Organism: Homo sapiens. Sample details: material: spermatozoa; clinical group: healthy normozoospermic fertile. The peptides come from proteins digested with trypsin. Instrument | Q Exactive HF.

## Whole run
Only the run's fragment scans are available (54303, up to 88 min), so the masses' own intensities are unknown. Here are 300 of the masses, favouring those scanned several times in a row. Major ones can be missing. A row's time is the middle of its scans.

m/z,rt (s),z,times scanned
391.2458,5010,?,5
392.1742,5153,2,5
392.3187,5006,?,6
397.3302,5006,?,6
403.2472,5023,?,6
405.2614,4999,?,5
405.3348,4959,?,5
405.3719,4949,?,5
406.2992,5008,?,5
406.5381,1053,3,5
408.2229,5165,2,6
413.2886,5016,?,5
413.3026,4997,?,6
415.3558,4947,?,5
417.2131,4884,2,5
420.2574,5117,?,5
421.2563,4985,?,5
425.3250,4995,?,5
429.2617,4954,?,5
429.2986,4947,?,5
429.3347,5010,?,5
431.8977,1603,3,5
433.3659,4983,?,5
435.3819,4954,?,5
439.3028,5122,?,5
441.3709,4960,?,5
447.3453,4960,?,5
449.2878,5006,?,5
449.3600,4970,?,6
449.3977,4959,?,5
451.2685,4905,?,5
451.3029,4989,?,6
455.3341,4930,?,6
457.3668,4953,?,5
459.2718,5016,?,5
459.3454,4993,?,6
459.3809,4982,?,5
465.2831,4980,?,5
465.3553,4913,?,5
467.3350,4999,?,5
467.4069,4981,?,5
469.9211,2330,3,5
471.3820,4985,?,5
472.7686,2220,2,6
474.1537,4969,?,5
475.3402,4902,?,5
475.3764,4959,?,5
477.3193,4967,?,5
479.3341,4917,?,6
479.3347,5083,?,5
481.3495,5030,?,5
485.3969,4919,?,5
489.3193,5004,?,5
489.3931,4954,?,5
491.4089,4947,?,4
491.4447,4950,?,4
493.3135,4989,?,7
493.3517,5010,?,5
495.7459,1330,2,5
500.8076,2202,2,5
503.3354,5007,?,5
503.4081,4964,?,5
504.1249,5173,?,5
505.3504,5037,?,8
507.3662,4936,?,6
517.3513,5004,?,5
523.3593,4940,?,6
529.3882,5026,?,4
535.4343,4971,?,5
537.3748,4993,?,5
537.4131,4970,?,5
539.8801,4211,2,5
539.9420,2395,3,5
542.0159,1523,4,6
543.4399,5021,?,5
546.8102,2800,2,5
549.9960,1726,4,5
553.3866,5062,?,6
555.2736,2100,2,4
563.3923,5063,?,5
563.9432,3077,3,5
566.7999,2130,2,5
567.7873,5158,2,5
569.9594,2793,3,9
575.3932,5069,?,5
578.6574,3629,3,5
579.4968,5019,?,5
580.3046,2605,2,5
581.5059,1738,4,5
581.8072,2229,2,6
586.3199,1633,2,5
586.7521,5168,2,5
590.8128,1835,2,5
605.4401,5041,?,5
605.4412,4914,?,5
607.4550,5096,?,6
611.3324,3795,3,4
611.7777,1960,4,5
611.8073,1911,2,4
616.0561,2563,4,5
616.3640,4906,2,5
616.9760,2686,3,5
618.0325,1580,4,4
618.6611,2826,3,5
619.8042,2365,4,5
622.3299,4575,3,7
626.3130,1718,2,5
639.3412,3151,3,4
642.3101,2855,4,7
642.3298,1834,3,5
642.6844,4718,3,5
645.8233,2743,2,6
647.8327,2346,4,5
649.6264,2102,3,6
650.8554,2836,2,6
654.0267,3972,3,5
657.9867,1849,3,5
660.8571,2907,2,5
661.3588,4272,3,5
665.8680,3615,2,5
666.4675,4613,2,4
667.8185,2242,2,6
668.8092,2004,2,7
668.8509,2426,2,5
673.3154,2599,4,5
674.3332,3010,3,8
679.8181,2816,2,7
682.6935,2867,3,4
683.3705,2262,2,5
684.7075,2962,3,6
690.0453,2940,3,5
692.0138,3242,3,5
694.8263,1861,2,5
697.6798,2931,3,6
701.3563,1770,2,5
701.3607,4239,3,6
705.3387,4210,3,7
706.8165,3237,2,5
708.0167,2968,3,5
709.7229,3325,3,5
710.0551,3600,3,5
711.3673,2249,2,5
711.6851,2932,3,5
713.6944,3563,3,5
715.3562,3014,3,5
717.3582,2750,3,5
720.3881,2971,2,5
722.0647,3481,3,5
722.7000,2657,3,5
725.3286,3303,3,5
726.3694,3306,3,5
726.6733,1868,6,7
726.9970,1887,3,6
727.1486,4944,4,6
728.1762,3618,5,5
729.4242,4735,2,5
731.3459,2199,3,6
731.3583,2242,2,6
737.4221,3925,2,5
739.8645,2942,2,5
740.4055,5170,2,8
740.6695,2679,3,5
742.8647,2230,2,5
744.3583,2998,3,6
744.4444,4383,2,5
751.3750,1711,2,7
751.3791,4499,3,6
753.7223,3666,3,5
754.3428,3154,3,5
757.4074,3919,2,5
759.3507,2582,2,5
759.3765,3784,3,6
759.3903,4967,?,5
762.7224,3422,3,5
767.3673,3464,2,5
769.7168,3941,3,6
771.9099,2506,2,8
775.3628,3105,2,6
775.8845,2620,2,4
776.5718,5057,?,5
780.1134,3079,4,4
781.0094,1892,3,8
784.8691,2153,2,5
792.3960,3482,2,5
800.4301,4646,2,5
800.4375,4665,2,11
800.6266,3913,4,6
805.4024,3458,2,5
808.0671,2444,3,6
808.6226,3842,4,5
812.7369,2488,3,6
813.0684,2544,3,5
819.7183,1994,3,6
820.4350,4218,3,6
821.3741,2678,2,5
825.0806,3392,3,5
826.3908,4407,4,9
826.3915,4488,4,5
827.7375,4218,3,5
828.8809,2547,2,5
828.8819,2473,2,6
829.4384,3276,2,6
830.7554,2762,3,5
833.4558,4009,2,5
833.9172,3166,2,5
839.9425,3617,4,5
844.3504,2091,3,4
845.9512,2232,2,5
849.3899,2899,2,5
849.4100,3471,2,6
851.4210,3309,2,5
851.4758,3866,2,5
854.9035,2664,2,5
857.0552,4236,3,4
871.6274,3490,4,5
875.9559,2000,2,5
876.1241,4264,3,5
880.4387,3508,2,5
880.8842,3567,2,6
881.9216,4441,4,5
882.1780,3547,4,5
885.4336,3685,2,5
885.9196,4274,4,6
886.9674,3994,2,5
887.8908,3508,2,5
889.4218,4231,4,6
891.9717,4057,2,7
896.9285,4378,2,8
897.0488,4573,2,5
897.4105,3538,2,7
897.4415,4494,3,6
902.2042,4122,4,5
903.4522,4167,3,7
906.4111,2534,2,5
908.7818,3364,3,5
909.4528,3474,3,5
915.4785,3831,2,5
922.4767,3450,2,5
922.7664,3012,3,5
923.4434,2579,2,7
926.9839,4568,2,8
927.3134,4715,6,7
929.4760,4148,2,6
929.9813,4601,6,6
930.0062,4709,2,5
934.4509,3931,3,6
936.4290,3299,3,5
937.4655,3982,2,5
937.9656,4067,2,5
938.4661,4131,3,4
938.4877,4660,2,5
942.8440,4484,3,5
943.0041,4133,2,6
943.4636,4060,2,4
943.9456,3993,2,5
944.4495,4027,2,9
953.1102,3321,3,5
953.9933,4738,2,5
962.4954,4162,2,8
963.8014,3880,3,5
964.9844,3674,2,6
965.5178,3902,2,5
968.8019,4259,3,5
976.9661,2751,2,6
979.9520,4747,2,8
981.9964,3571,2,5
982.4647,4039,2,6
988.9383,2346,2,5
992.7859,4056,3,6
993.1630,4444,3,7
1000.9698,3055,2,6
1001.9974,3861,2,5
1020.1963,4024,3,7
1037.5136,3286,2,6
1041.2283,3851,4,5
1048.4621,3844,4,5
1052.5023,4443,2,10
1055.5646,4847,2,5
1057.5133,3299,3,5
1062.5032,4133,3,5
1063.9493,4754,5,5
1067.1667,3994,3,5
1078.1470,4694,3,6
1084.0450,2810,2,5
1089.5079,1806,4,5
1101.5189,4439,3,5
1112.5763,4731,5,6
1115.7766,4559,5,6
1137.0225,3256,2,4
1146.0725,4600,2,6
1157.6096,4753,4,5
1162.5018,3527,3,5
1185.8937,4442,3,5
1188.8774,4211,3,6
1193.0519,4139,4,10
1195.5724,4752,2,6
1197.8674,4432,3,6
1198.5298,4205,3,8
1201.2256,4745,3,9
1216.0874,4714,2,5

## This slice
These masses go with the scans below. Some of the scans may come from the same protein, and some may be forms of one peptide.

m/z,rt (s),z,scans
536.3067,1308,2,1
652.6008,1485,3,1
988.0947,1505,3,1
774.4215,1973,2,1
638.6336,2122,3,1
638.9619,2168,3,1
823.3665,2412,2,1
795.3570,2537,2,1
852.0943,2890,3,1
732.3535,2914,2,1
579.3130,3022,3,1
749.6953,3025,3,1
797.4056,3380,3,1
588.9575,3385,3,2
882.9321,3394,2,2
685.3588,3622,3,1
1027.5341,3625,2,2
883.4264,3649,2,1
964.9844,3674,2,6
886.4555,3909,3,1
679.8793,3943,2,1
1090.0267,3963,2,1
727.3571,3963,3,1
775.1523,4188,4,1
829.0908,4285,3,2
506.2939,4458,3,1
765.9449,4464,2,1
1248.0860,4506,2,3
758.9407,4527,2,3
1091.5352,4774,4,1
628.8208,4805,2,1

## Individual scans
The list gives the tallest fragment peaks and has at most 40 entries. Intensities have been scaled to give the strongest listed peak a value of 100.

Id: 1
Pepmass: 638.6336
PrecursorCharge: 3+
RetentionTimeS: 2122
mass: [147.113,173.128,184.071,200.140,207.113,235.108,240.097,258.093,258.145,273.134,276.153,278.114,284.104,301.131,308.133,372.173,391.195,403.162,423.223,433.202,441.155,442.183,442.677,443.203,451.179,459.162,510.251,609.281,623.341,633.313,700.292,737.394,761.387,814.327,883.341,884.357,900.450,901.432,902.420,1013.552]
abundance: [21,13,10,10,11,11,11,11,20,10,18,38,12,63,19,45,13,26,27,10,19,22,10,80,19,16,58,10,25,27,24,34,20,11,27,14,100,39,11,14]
Interpretation: YHAAPC[+57.0215]NSIYNISFEK (0.99)
From: Zona pellucida-binding protein 1 (ZPBP, Q9BS86)
Peak labels: y1 (147.113), int(SF-28) (207.113), int(SF) (235.108), int(PC[+57.0215]) (258.093), y2-18 (258.145), a2 (273.134), y2 (276.153), int(YN) (278.114), b2 (301.131), b3 (372.173), int(IYN) (391.195), y3 (423.223), b8-18^2 (442.183), b8-17^2 (442.677), b4 (443.203), b8^2 (451.179), int(PC[+57.0215]NS) (459.162), y4 (510.251), y5 (623.341), b6 (700.292), y6 (737.394), b7 (814.327), b8-18 (883.341), y7 (900.450)

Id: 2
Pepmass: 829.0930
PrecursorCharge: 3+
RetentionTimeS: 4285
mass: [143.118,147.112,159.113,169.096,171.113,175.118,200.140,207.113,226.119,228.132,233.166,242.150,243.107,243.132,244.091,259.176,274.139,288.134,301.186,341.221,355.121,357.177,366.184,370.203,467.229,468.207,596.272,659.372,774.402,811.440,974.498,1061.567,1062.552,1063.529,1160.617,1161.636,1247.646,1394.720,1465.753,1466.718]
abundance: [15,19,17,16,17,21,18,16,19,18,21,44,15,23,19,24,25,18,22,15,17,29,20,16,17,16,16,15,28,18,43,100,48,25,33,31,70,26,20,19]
Interpretation: AGLQNELFFAFSVSSLDTEKGPK (0.99)
From: Zona pellucida-binding protein 1 (ZPBP, Q9BS86)
Peak labels: int(GL-28) (143.118), y1 (147.112), int(GL) (171.113), b3 (242.150), int(QN) (243.107), int(EL) (243.132), int(NE) (244.091), int(SVS) (274.139), y3 (301.186), int(NEL) (357.177), int(FFA) (366.184), b4 (370.203), b5-17 (467.229), b6-17 (596.272), y6 (659.372), y7 (774.402), y9 (974.498), y11 (1160.617), y12 (1247.646), y13 (1394.720), y14 (1465.753)

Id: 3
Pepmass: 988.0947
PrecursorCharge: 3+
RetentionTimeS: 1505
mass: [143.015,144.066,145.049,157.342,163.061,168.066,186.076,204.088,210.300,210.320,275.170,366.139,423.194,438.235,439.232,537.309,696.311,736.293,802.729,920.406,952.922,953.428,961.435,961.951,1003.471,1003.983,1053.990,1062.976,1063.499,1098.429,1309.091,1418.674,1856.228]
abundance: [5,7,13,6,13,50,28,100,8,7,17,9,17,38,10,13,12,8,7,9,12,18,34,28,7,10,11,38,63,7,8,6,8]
Interpretation: DGIHC[+57.0215]LQC[+57.0215]NSSLVYGAK plus an N-glycan near 1038 Da; its composition is open, taking the precursor as the M+2 isotope peak (0.90)
From: Zona pellucida-binding protein 1 (ZPBP, Q9BS86)
Peak labels: oxonium HexNAc fragment (144.066), oxonium HexNAc-2H2O (168.066), oxonium HexNAc-H2O (186.076), oxonium HexNAc (204.088), y3 (275.170), oxonium HexHexNAc (366.139), b4 (423.194), y4 (438.235), y5 (537.309), b6 (696.311), Y0^2 (961.435), Y1^2 (1062.976), b9 (1098.429)

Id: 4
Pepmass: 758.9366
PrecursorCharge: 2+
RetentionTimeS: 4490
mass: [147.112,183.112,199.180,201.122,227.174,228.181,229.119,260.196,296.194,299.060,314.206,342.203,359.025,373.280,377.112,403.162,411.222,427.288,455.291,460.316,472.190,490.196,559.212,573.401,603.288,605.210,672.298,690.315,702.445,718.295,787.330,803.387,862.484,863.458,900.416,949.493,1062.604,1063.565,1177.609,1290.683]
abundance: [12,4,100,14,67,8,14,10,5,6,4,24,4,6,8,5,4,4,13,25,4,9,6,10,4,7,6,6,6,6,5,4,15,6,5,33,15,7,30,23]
Interpretation: LLLDLSC[+57.0215]EISLLK (0.99)
From: Zona pellucida-binding protein 1 (ZPBP, Q9BS86)
Peak labels: y1 (147.112), int(LS-18) (183.112), a2 (199.180), int(LS) (201.122), b2 (227.174), int(LD) (229.119), y2 (260.196), int(ISL-18) (296.194), int(ISL) (314.206), int(LLD) (342.203), y3 (373.280), int(SC[+57.0215]E) (377.112), int(C[+57.0215]EI) (403.162), a4 (427.288), b4 (455.291), y4 (460.316), int(LSC[+57.0215]E) (490.196), y5 (573.401), y6 (702.445), y7 (862.484), y8 (949.493), y9 (1062.604), y10 (1177.609), y11 (1290.683)

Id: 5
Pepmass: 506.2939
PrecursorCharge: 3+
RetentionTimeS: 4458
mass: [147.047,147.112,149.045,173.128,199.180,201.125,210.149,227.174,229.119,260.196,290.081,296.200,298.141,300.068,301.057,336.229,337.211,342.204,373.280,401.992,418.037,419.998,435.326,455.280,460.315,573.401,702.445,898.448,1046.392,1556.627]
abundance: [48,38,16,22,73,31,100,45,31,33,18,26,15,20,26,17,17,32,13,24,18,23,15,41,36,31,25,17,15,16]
Same neutral mass as scan 4, in a different charge state. Recurring here: scan 4's b2, b4, y1, y2, y3, y4, y5 and y6.
Interpretation: LLLDLSC[+57.0215]EISLLK (0.99)
From: Zona pellucida-binding protein 1 (ZPBP, Q9BS86)
Peak labels: y1 (147.112), a2 (199.180), b2 (227.174), y2 (260.196), int(LLD) (342.204), y3 (373.280), b4 (455.280), y4 (460.315), y5 (573.401), y6 (702.445)

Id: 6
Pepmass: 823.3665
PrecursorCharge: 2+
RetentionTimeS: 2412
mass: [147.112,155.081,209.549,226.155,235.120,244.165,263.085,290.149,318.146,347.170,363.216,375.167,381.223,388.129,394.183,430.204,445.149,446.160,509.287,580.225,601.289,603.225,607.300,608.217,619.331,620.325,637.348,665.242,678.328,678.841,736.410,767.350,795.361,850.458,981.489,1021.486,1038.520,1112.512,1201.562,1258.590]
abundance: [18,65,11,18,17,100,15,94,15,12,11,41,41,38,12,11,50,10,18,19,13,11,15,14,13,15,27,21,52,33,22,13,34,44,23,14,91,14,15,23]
Interpretation: C[+39.9949]FPGYGMNVQQHPK (0.75)
From: Zona pellucida-binding protein 1 (ZPBP, Q9BS86), if the peptide is right
Peak labels: y1 (147.112), int(PG) (155.081), y2-18 (226.155), int(HP) (235.120), y2 (244.165), a2 (263.085), int(PGY) (318.146), int(PGYG) (375.167), y3 (381.223), b3 (388.129), int(QQH) (394.183), b4 (445.149), y4 (509.287), y10^2 (601.289), b5 (608.217), y5-17 (620.325), y5 (637.348), b6 (665.242), y12^2 (678.328), y6 (736.410), y7 (850.458), y8 (981.489), y9-17 (1021.486), y9 (1038.520), y10 (1201.562), y11 (1258.590)

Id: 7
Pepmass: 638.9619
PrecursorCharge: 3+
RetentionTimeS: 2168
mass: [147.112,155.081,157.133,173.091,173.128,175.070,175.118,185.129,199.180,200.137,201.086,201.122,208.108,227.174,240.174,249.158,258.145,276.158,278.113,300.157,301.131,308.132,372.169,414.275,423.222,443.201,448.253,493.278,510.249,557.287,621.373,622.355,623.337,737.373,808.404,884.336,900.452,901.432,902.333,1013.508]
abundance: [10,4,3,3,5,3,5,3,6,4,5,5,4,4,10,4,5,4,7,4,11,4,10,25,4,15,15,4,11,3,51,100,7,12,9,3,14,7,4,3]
Relative to scan 1, the neutral mass is about 0.98 Da heavier. The peaks in common include that scan's b3, b4, y1, y2, y3, y4, y5 and y7.
Interpretation: YHAAPC[+57.0215]N[+0.9840]SIYNISFEK (0.95)
From: Zona pellucida-binding protein 1 (ZPBP, Q9BS86)
Peak labels: y1 (147.112), y2-18 (258.145), y2 (276.158), b2 (301.131), b3 (372.169), y3 (423.222), b4 (443.201), y4 (510.249), y5 (623.337), y6 (737.373), b8-18 (884.336), y7 (900.452), b8 (902.333)

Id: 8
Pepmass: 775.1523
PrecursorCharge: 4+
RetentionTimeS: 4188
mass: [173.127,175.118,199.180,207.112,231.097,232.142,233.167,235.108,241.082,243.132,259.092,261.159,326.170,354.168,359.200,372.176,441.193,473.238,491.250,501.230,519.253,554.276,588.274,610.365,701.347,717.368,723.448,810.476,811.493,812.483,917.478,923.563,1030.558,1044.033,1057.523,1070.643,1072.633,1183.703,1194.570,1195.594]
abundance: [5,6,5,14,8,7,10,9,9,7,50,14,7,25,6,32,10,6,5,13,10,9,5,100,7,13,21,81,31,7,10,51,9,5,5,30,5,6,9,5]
Interpretation: none found

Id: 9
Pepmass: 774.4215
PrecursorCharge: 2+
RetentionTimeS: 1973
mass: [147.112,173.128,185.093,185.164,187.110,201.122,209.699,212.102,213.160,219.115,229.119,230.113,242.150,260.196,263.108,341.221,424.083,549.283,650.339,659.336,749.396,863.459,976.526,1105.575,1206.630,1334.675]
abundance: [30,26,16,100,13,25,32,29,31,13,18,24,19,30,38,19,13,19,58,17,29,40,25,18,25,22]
Interpretation: VIQTELNVTSSDLK at M+1 (0.99)
From: Fibrous sheath-interacting protein 2 (FSIP2, Q5CZC0)
Peak labels: y1 (147.112), int(VT-28) (173.128), a2 (185.164), int(VT) (201.122), int(QT-18) (212.102), b2 (213.160), int(DL) (229.119), int(QT) (230.113), int(IQ) (242.150), y2 (260.196), b3 (341.221), y5 (549.283), y6 (650.339), y12-17^2 (659.336), y7 (749.396), y8 (863.459), y9 (976.526), y10 (1105.575), y11 (1206.630), y12 (1334.675)

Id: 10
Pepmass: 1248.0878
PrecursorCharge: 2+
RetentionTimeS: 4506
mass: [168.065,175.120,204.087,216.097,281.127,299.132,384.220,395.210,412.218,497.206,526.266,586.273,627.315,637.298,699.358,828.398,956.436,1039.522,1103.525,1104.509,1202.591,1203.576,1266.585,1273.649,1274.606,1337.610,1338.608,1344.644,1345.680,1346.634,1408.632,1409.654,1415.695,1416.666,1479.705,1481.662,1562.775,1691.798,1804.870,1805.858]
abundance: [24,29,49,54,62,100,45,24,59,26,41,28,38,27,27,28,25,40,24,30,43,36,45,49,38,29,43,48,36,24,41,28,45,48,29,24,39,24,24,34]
Interpretation: TNPSNINQFAAAYFQELTM[+15.9949]YR (0.99)
From: Calcium-binding tyrosine phosphorylation-regulated protein (CABYR, O75952)
Peak labels: y1 (175.120), b2 (216.097), b5-17 (497.206), int(PSNIN) (526.266), y4 (586.273), b6 (627.315), y5 (699.358), y6 (828.398), y7 (956.436), y8-64 (1039.522), y8 (1103.525), y9-64 (1202.591), y9 (1266.585), y10 (1337.610), y10+i (1338.608), y11 (1408.632), y12-64 (1415.695), y12 (1479.705), y13-64 (1562.775), y15-64 (1804.870), y15-64+i (1805.858)

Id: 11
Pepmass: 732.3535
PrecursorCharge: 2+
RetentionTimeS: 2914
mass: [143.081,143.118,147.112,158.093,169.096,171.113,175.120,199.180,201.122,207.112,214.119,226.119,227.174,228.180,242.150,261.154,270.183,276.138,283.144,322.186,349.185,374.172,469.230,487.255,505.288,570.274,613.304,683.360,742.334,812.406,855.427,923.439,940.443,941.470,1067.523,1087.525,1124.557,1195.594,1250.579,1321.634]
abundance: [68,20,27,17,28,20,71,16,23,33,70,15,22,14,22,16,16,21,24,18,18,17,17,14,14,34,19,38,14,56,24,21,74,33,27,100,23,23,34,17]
Interpretation: AAAYFQELTMYR (0.99)
From: Calcium-binding tyrosine phosphorylation-regulated protein (CABYR, O75952)
Peak labels: b2 (143.081), y1-17 (158.093), y1 (175.120), b3 (214.119), int(FQ) (276.138), y3 (469.230), y4 (570.274), y5 (683.360), y6 (812.406), y7-17 (923.439), y7 (940.443), y8 (1087.525), y9 (1250.579), y10 (1321.634)

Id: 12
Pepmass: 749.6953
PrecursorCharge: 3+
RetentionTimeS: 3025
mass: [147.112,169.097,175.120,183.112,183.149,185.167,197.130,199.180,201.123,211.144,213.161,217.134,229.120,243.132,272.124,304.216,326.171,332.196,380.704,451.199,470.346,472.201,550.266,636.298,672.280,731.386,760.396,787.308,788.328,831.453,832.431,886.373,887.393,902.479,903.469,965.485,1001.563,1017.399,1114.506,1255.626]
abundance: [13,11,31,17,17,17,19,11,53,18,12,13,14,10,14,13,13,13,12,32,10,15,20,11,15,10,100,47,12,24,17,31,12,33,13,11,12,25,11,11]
Interpretation: EVPSSEAAEDVMVAAPLVC[+57.0215]SGK at M+1 (0.90)
From: Calcium-binding tyrosine phosphorylation-regulated protein (CABYR, O75952)
Peak labels: y1 (147.112), int(AP) (169.097), int(PL-28) (183.149), int(LV-28) (185.167), int(VP) (197.130), a2 (201.123), int(PL) (211.144), int(LV) (213.161), b2 (229.120), int(PSS) (272.124), b3 (326.171), y7^2 (380.704), y4 (451.199), y5 (550.266), y7 (760.396), y8 (831.453), y9 (902.479), y10 (1001.563), b11 (1114.506)

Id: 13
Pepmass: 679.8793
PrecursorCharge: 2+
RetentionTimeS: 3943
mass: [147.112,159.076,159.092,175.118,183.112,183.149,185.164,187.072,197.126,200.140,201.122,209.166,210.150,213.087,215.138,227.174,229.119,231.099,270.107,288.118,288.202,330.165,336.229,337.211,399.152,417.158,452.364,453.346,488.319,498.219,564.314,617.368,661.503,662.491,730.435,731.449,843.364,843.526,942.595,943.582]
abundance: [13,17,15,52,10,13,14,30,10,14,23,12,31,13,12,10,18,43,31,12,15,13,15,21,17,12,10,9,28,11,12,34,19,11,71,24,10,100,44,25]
Interpretation: GETEVILESILR (0.99)
From: Fibrous sheath-interacting protein 2 (FSIP2, Q5CZC0)
Peak labels: a2 (159.076), y1 (175.118), int(SI-18) (183.112), b2 (187.072), int(SI) (201.122), int(ET-18) (213.087), int(IL) (227.174), int(EV) (229.119), int(ET) (231.099), b3-18 (270.107), b3 (288.118), y2 (288.202), int(TEV) (330.165), b4-18 (399.152), b4 (417.158), y4 (488.319), b5-18 (498.219), y5 (617.368), y6 (730.435), y7 (843.526), y8 (942.595)

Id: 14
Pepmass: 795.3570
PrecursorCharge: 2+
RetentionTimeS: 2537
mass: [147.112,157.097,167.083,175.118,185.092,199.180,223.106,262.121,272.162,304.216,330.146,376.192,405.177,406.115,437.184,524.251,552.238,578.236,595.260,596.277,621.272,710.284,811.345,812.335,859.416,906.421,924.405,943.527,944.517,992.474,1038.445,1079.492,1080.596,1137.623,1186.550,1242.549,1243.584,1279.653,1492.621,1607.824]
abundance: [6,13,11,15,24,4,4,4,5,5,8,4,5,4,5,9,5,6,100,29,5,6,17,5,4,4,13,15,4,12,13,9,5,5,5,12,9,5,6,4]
Interpretation: PSYGFNLTDPYC[+57.0215]R (0.99)
From: Fibrous sheath-interacting protein 2 (FSIP2, Q5CZC0)
Peak labels: a2 (157.097), b2-18 (167.083), y1 (175.118), b2 (185.092), b3-18 (330.146), b4 (405.177), a5 (524.251), b5 (552.238), y4-17 (578.236), y4 (595.260), y5 (710.284), y6 (811.345), y7-18 (906.421), y7 (924.405), y8 (1038.445), y10 (1242.549), y12 (1492.621)

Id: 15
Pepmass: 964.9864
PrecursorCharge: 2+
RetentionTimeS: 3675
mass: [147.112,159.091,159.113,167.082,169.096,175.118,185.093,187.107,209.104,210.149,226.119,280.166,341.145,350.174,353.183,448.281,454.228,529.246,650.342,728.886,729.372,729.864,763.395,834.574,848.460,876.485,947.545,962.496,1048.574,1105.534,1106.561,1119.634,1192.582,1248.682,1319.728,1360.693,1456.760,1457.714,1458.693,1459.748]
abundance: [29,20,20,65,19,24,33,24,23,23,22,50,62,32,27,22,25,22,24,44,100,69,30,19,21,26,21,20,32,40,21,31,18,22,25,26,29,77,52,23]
Interpretation: SVYMEAEATALLSDTSLK (0.99)
From: Calcium-binding tyrosine phosphorylation-regulated protein (CABYR, O75952)
Peak labels: y1 (147.112), a2 (159.113), b2-18 (169.096), b2 (187.107), b3 (350.174), y4 (448.281), y6 (650.342), y9 (947.545), y11 (1119.634), y12 (1248.682), y13 (1319.728)

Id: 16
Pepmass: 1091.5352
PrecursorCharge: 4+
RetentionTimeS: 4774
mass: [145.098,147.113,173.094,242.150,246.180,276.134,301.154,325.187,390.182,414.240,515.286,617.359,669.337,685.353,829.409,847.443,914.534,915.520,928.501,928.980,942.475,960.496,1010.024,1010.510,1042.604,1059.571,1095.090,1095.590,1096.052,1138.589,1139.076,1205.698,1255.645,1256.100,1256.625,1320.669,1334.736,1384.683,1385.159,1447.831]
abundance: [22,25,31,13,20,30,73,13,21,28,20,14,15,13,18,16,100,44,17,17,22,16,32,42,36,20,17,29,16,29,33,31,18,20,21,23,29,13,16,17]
Interpretation: TAQITSTGSLVFQNFEESM[+15.9949]SGIYTC[+57.0215]FLEYKPTVEEIVK (0.90)
From: Zona pellucida-binding protein 1 (ZPBP, Q9BS86)
Peak labels: a2 (145.098), y1 (147.113), b2 (173.094), int(QI) (242.150), y2 (246.180), b3 (301.154), int(FQN) (390.182), b4 (414.240), b5 (515.286), y5 (617.359), b7-18 (685.353), b9-18 (829.409), y8 (914.534), y15^2 (928.501), b10-18 (942.475), b10 (960.496), y16^2 (1010.024), y9 (1042.604), b11 (1059.571), y18^2 (1095.090), y18^2+i (1095.590), y19^2 (1138.589), y10 (1205.698), y21^2 (1255.645), y11 (1334.736), y23^2 (1384.683), y12 (1447.831)

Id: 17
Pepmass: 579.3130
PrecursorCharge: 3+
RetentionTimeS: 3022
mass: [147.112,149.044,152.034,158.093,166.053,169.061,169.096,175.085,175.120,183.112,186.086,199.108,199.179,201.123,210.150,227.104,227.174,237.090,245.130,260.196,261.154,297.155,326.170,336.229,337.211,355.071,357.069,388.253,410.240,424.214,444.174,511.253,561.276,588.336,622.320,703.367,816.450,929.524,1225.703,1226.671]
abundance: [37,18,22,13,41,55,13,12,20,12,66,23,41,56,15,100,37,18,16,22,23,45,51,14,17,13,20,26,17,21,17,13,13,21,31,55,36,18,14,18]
Interpretation: GQPEVPAQLLDAEGAIK (0.99)
From: Calcium-binding tyrosine phosphorylation-regulated protein (CABYR, O75952)
Peak labels: y1 (147.112), a2 (158.093), b2-17 (169.061), b2 (186.086), y2 (260.196), int(PAQ) (297.155), int(PEV) (326.170), y4 (388.253), int(PAQL) (410.240), b5 (511.253), y6 (588.336), int(PEVPAQ) (622.320), y7 (703.367), y8 (816.450), y9 (929.524)

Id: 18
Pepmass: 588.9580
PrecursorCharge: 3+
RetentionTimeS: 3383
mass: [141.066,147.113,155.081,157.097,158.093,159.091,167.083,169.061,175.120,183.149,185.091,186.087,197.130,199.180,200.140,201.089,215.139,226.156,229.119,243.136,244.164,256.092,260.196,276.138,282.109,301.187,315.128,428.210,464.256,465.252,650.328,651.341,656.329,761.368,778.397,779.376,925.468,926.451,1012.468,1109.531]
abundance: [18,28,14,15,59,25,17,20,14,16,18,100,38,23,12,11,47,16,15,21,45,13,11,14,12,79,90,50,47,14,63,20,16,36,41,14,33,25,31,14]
Interpretation: NAELIDPSFQWYGPK (0.99)
From: Zona pellucida-binding protein 1 (ZPBP, Q9BS86)
Peak labels: y1 (147.113), int(GP) (155.081), int(PS-28) (157.097), a2 (158.093), imm W (159.091), int(PS-18) (167.083), b2-17 (169.061), int(PS) (185.091), b2 (186.087), int(AE) (201.089), int(EL-28) (215.139), y2-18 (226.156), int(ID) (229.119), int(EL) (243.136), y2 (244.164), y3 (301.187), b3 (315.128), b4 (428.210), y4 (464.256), y5 (650.328), b6 (656.329), y6-17 (761.368), y6 (778.397), y7 (925.468), y9 (1109.531)

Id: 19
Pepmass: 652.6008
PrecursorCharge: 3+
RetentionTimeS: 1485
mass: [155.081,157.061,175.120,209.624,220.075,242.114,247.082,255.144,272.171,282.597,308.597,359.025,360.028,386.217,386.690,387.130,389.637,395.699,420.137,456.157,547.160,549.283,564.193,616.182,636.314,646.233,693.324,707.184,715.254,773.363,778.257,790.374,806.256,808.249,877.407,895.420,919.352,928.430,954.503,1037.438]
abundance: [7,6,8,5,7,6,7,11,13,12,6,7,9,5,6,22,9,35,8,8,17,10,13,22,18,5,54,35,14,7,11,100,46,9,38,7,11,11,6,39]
Interpretation: C[+57.0215]PEC[+57.0215]C[+57.0215]VIC[+57.0215]SPGSYNPR (0.99)
From: Zona pellucida-binding protein 1 (ZPBP, Q9BS86)
Peak labels: int(PG) (155.081), y1 (175.120), int(SPG) (242.114), y2-17 (255.144), y2 (272.171), y3 (386.217), y7-18^2 (386.690), b3 (387.130), y7^2 (395.699), int(C[+57.0215]C[+57.0215]V) (420.137), b4 (547.160), y4 (549.283), y5 (636.314), int(PEC[+57.0215]C[+57.0215]V) (646.233), y6 (693.324), b5 (707.184), y7-17 (773.363), y7 (790.374), b6 (806.256), y8 (877.407), b7 (919.352), y9 (1037.438)

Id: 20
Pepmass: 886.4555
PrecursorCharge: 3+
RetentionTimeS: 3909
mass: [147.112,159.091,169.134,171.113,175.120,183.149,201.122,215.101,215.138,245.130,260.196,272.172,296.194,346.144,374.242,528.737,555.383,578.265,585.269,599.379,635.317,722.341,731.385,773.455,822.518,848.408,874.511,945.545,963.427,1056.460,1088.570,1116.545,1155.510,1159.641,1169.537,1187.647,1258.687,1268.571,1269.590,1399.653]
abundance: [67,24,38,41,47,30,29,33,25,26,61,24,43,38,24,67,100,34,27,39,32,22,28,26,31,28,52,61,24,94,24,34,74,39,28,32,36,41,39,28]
Interpretation: VSSIHSDQSDVLMVDVATSMPVVIK (0.90)
From: Calcium-binding tyrosine phosphorylation-regulated protein (CABYR, O75952)
Peak labels: y1 (147.112), int(VA) (171.113), int(SI) (201.122), int(DV) (215.101), int(LM) (245.130), y2 (260.196), int(PVV) (296.194), int(MVD) (346.144), b10^2 (528.737), y5 (555.383), b11^2 (578.265), y7 (773.455), b16-17^2 (848.408), y8 (874.511), y9 (945.545), b10 (1056.460), b11 (1155.510), y11 (1159.641), y12 (1258.687), b13 (1399.653)

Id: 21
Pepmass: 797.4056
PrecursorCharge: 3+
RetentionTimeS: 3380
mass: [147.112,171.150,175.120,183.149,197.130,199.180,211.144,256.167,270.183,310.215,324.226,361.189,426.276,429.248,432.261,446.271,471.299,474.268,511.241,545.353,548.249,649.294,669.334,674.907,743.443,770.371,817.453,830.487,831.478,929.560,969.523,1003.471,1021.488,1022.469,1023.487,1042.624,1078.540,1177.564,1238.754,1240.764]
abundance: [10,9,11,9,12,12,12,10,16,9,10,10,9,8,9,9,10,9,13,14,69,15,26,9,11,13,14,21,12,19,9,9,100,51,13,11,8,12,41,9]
Interpretation: no reliable match

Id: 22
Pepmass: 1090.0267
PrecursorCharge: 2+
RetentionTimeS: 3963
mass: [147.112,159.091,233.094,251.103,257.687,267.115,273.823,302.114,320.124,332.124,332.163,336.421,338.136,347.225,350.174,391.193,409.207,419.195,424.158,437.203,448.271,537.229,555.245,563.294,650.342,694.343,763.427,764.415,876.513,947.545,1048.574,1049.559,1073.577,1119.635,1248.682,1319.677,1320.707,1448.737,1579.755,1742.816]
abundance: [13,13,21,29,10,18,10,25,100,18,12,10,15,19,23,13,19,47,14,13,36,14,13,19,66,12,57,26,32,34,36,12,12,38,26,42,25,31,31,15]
Compared with scan 15, this peptide measures about 250.08 Da heavier. Recurring here: scan 15's y1, y4, y6, y9, y11 and y12.
Interpretation: YSSVYMEAEATALLSDTSLK (0.99)
From: Calcium-binding tyrosine phosphorylation-regulated protein (CABYR, O75952)
Peak labels: y1 (147.112), b2-18 (233.094), b2 (251.103), b3-18 (320.124), b3 (338.136), y3 (347.225), a4 (409.207), b4-18 (419.195), b4 (437.203), y4 (448.271), y5 (563.294), y6 (650.342), y7 (763.427), y8 (876.513), y9 (947.545), y10 (1048.574), y11 (1119.635), y12 (1248.682), y14 (1448.737)

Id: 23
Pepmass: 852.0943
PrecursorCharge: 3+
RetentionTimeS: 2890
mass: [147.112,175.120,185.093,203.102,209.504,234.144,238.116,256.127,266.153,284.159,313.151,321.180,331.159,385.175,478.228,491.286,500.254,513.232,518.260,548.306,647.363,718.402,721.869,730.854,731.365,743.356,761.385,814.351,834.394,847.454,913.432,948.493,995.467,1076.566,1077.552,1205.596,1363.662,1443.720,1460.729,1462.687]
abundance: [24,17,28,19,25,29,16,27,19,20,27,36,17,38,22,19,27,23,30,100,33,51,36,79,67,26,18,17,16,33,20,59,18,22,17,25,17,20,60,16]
Interpretation: TTQFPSVYAVPGTEQTEAVGGLSSK (0.99)
From: Calcium-binding tyrosine phosphorylation-regulated protein (CABYR, O75952)
Peak labels: y1 (147.112), b2-18 (185.093), b2 (203.102), y2 (234.144), int(PGT-18) (238.116), int(PGT) (256.127), int(PSV) (284.159), b3-18 (313.151), y3 (321.180), b3 (331.159), b4 (478.228), y5 (491.286), int(PGTEQ) (513.232), int(PSVYA) (518.260), y6 (548.306), y7 (647.363), y8 (718.402), y15-18^2 (721.869), y15^2 (730.854), b7 (761.385), y9 (847.454), y10 (948.493), b9 (995.467), y11 (1076.566), y12 (1205.596), y14 (1363.662), y15-17 (1443.720), y15 (1460.729)

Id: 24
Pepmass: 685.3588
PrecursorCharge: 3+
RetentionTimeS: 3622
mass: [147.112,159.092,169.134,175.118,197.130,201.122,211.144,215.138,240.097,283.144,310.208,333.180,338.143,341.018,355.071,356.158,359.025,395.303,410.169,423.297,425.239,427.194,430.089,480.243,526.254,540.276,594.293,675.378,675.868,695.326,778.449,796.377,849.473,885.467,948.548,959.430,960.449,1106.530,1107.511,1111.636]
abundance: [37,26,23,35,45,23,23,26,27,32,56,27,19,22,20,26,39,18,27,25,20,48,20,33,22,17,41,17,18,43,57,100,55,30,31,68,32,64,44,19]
Interpretation: LPVIPGSNAVFYTTNFGEK (0.99)
From: Fibrous sheath-interacting protein 2 (FSIP2, Q5CZC0)
Peak labels: y1 (147.112), int(PV-28) (169.134), int(PV) (197.130), b2 (211.144), b3 (310.208), y3 (333.180), int(PGSN) (356.158), a4 (395.303), b4 (423.297), int(PGSNA) (427.194), y4 (480.243), y5 (594.293), y6 (695.326), b8 (778.449), y7 (796.377), b9 (849.473), b10 (948.548), y8 (959.430), y9 (1106.530)

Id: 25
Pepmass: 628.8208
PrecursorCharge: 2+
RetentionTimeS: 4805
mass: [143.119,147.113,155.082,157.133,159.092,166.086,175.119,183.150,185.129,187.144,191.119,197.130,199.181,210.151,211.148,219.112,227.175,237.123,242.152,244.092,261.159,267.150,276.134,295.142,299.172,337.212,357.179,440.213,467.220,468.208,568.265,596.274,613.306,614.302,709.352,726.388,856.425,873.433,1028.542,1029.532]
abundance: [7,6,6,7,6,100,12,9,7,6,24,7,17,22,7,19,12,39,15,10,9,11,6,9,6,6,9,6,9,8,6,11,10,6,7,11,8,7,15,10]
Against scan 2, this peptide measures about 1228.63 Da lighter. Shared peaks include that scan's b3. Moved by the same mass: scan 2's y13 to 166.086 (y1 here), y14 to 237.123 (y2 here).
Interpretation: AGLQNELFFAF (0.99)
From: Zona pellucida-binding protein 1 (ZPBP, Q9BS86)
Peak labels: y1 (166.086), y2-18 (219.112), y2 (237.123), b3 (242.152), int(NE) (244.092), int(LF) (261.159), int(FF-28) (267.150), int(FF) (295.142), int(GLQ) (299.172), int(NEL) (357.179), b5-17 (467.220), b6-17 (596.274), b7-17 (709.352), b7 (726.388), b8-17 (856.425), b8 (873.433)

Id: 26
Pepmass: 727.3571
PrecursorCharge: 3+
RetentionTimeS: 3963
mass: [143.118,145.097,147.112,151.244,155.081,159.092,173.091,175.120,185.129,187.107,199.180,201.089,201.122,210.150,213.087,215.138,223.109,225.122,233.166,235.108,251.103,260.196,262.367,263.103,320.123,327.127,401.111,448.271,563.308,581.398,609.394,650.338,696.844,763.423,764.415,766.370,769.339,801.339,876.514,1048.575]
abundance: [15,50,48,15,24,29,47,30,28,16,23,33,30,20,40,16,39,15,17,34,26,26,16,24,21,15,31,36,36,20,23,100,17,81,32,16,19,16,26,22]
Interpretation: YSSVYMEAEATALLSDTSLK at M+1 (0.90)
From: Calcium-binding tyrosine phosphorylation-regulated protein (CABYR, O75952)
Peak labels: y1 (147.112), a2 (223.109), b2 (251.103), y2 (260.196), b3-18 (320.123), y4 (448.271), y5 (563.308), y6 (650.338), y7 (763.423), y8 (876.514), y10 (1048.575)

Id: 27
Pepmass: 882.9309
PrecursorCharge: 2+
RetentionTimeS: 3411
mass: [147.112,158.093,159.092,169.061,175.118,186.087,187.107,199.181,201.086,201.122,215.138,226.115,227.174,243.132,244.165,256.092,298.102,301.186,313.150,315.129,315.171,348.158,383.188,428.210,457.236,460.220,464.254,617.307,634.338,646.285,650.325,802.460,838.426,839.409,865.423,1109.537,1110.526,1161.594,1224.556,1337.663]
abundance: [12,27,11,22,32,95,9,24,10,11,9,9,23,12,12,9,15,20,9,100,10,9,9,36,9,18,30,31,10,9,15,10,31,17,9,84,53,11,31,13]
Same neutral mass as scan 18, at another charge and at about the same time. The peaks in common include that scan's b3, b4, y1, y2, y3, y4, y5 and y9.
Interpretation: NAELIDPSFQWYGPK (0.99)
From: Zona pellucida-binding protein 1 (ZPBP, Q9BS86)
Peak labels: y1 (147.112), a2 (158.093), imm W (159.092), b2-17 (169.061), b2 (186.087), int(LI-28) (199.181), int(AE) (201.086), int(EL-28) (215.138), int(LI) (227.174), int(EL) (243.132), y2 (244.165), b3-17 (298.102), y3 (301.186), b3 (315.129), b4 (428.210), int(PSFQ) (460.220), y4 (464.254), y5 (650.325), y9 (1109.537), y10 (1224.556), y11 (1337.663)

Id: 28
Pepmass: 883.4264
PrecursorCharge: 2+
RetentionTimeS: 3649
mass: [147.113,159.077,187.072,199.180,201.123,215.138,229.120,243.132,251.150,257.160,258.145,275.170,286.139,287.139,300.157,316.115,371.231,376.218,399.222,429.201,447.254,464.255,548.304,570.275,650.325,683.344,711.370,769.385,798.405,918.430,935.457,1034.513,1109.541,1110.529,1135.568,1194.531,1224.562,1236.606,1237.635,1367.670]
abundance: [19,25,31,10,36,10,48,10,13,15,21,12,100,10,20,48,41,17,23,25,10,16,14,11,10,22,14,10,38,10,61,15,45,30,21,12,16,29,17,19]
Relative to scan 18, the neutral mass is about 0.99 Da heavier. Shared peaks include that scan's y1, y4, y5 and y9. Shifted by that mass: that scan's b2 to 187.072, b3 to 316.115, b4 to 429.201.
Interpretation: N[+0.9840]AELIDPSFQWYGPK (0.98)
From: Zona pellucida-binding protein 1 (ZPBP, Q9BS86)
Peak labels: y1 (147.113), a2 (159.077), b2 (187.072), b3 (316.115), b4 (429.201), y4 (464.255), y5 (650.325), y9 (1109.541), y10 (1224.562)

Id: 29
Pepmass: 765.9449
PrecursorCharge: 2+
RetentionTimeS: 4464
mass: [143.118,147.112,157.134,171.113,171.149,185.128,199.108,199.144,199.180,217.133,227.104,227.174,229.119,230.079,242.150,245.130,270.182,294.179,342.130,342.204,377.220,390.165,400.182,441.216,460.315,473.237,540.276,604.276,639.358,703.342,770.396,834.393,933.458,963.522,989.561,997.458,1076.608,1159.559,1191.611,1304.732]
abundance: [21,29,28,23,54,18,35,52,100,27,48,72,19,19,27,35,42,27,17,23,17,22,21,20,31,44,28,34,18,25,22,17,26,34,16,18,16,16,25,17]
Against scan 5, the neutral mass is about 14.02 Da heavier. Recurring here: that scan's b2, y1 and y4.
Interpretation: LLLDLSC[+71.0371]EISLLK (0.70)
From: Zona pellucida-binding protein 1 (ZPBP, Q9BS86), if the peptide is right
Peak labels: y1 (147.112), a2 (199.180), b2 (227.174), int(LLD) (342.204), y4 (460.315), y8 (963.522), y9 (1076.608), y10 (1191.611), y11 (1304.732)

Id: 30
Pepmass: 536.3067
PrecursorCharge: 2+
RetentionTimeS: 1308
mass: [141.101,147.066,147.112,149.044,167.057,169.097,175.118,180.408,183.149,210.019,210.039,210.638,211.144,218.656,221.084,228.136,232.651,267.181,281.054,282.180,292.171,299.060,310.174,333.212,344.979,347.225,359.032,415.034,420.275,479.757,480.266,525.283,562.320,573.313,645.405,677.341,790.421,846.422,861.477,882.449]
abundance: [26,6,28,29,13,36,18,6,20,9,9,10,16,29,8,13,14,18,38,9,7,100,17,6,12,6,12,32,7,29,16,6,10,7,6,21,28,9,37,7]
Interpretation: LPAIDQTSVK (0.99)
From: Probable E3 ubiquitin-protein ligase MARCHF10 (MARCHF10, Q8NA82)
Peak labels: y1 (147.112), a2 (183.149), b2 (211.144), b3 (282.180), y3 (333.212), y9^2 (479.757), y5 (562.320), y6 (677.341), y7 (790.421), y8 (861.477)

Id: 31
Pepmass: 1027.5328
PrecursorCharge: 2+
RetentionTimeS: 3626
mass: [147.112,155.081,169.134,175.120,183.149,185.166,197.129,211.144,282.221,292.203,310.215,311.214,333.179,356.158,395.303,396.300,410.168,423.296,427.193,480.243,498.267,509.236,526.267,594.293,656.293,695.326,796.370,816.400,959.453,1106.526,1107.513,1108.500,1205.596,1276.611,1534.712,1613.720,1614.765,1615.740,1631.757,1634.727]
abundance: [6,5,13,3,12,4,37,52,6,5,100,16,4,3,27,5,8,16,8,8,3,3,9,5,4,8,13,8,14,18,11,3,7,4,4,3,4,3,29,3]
The same neutral mass as scan 24, in a different charge state and at about the same time. Recurring here: scan 24's b4, y1, y3, y4, y5, y6, y7 and y9.
Interpretation: LPVIPGSNAVFYTTNFGEK (0.99)
From: Fibrous sheath-interacting protein 2 (FSIP2, Q5CZC0)
Peak labels: y1 (147.112), int(PG) (155.081), int(PV-28) (169.134), a2 (183.149), int(PV) (197.129), b2 (211.144), a3 (282.221), b3-18 (292.203), b3 (310.215), y3 (333.179), int(PGSN) (356.158), a4 (395.303), b4 (423.296), int(PGSNA) (427.193), y4 (480.243), y5 (594.293), y6 (695.326), y7 (796.370), y15^2 (816.400), y8 (959.453), y9 (1106.526), y10 (1205.596), y11 (1276.611), y14 (1534.712), y15-17 (1614.765), y15 (1631.757)

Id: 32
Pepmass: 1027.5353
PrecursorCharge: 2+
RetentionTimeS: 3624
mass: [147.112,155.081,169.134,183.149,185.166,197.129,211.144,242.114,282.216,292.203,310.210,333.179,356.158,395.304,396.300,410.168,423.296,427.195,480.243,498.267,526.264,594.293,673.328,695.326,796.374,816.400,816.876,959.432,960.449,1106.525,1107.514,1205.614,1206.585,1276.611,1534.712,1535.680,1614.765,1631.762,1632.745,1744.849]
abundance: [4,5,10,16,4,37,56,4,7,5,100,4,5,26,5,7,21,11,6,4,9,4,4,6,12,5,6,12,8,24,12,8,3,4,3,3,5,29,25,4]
Same neutral mass as scan 24, in a different charge state and at about the same time. The peaks in common include scan 24's y1, y3, y4, y5, y6, y7, y8 and y9.
Interpretation: LPVIPGSNAVFYTTNFGEK (0.99)
From: Fibrous sheath-interacting protein 2 (FSIP2, Q5CZC0)
Peak labels: y1 (147.112), int(PG) (155.081), int(PV-28) (169.134), a2 (183.149), int(PV) (197.129), b2 (211.144), int(PGS) (242.114), a3 (282.216), b3-18 (292.203), b3 (310.210), y3 (333.179), int(PGSN) (356.158), b4 (423.296), int(PGSNA) (427.195), y4 (480.243), int(PGSNAV) (526.264), y5 (594.293), y6 (695.326), y7 (796.374), y15^2 (816.400), y8 (959.432), y9 (1106.525), y11 (1276.611), y14 (1534.712), y15-17 (1614.765), y15 (1631.762), y16 (1744.849)

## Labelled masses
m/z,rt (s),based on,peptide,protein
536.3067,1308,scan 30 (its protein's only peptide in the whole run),LPAIDQTSVK,MARCHF10 (rests on one peptide)
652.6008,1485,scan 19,C[+57.0215]PEC[+57.0215]C[+57.0215]VIC[+57.0215]SPGSYNPR,ZPBP
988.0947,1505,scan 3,"DGIHC[+57.0215]LQC[+57.0215]NSSLVYGAK plus an N-glycan near 1038 Da; its composition is open, taking the precursor as the M+2 isotope peak",ZPBP
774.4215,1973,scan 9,VIQTELNVTSSDLK at M+1,FSIP2
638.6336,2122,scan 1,YHAAPC[+57.0215]NSIYNISFEK,ZPBP
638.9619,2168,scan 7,YHAAPC[+57.0215]N[+0.9840]SIYNISFEK,ZPBP
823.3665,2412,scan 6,C[+39.9949]FPGYGMNVQQHPK (uncertain),"ZPBP, if the peptide is right"
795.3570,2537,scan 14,PSYGFNLTDPYC[+57.0215]R,FSIP2
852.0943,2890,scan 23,TTQFPSVYAVPGTEQTEAVGGLSSK,CABYR
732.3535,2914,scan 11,AAAYFQELTMYR,CABYR
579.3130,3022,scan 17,GQPEVPAQLLDAEGAIK,CABYR
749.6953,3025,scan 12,EVPSSEAAEDVMVAAPLVC[+57.0215]SGK at M+1,CABYR
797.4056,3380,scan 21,not assigned,-
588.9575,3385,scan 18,NAELIDPSFQWYGPK,ZPBP
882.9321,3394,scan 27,NAELIDPSFQWYGPK,ZPBP
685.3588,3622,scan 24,LPVIPGSNAVFYTTNFGEK,FSIP2
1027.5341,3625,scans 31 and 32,LPVIPGSNAVFYTTNFGEK,FSIP2
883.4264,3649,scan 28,N[+0.9840]AELIDPSFQWYGPK,ZPBP
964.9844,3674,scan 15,SVYMEAEATALLSDTSLK,CABYR
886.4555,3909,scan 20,VSSIHSDQSDVLMVDVATSMPVVIK,CABYR
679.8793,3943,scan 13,GETEVILESILR,FSIP2
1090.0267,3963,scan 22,YSSVYMEAEATALLSDTSLK,CABYR
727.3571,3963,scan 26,YSSVYMEAEATALLSDTSLK at M+1,CABYR
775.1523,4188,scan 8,not assigned,-
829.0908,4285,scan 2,AGLQNELFFAFSVSSLDTEKGPK,ZPBP
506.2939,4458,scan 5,LLLDLSC[+57.0215]EISLLK,ZPBP
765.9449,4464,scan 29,LLLDLSC[+71.0371]EISLLK (uncertain),"ZPBP, if the peptide is right"
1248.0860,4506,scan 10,TNPSNINQFAAAYFQELTM[+15.9949]YR,CABYR
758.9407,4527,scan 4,LLLDLSC[+57.0215]EISLLK,ZPBP
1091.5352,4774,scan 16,TAQITSTGSLVFQNFEESM[+15.9949]SGIYTC[+57.0215]FLEYKPTVEEIVK,ZPBP
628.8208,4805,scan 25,AGLQNELFFAF,ZPBP

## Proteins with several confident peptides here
- Scans 1, 2, 3, 4, 5, 7, 16, 18, 19, 25, 27 and 28: 8 peptides of Zona pellucida-binding protein 1 (ZPBP, Q9BS86). These scans cover residues 92-106, 116-153, 177-192, 201-213, 224-246 and 316-348 of its 351 residues. Scans 6 and 29 may belong here too.
- Scans 9, 13, 14, 24, 31 and 32: 4 peptides of Fibrous sheath-interacting protein 2 (FSIP2, Q5CZC0). These scans cover residues 57-75, 79-91, 702-713 and 1653-1666 of its 6907 residues.
- Scans 10, 11, 12, 15, 17, 20, 22, 23 and 26: 8 peptides of Calcium-binding tyrosine phosphorylation-regulated protein (CABYR, O75952). These scans cover residues 28-48, 119-143, 183-229 and 374-410 of its 493 residues.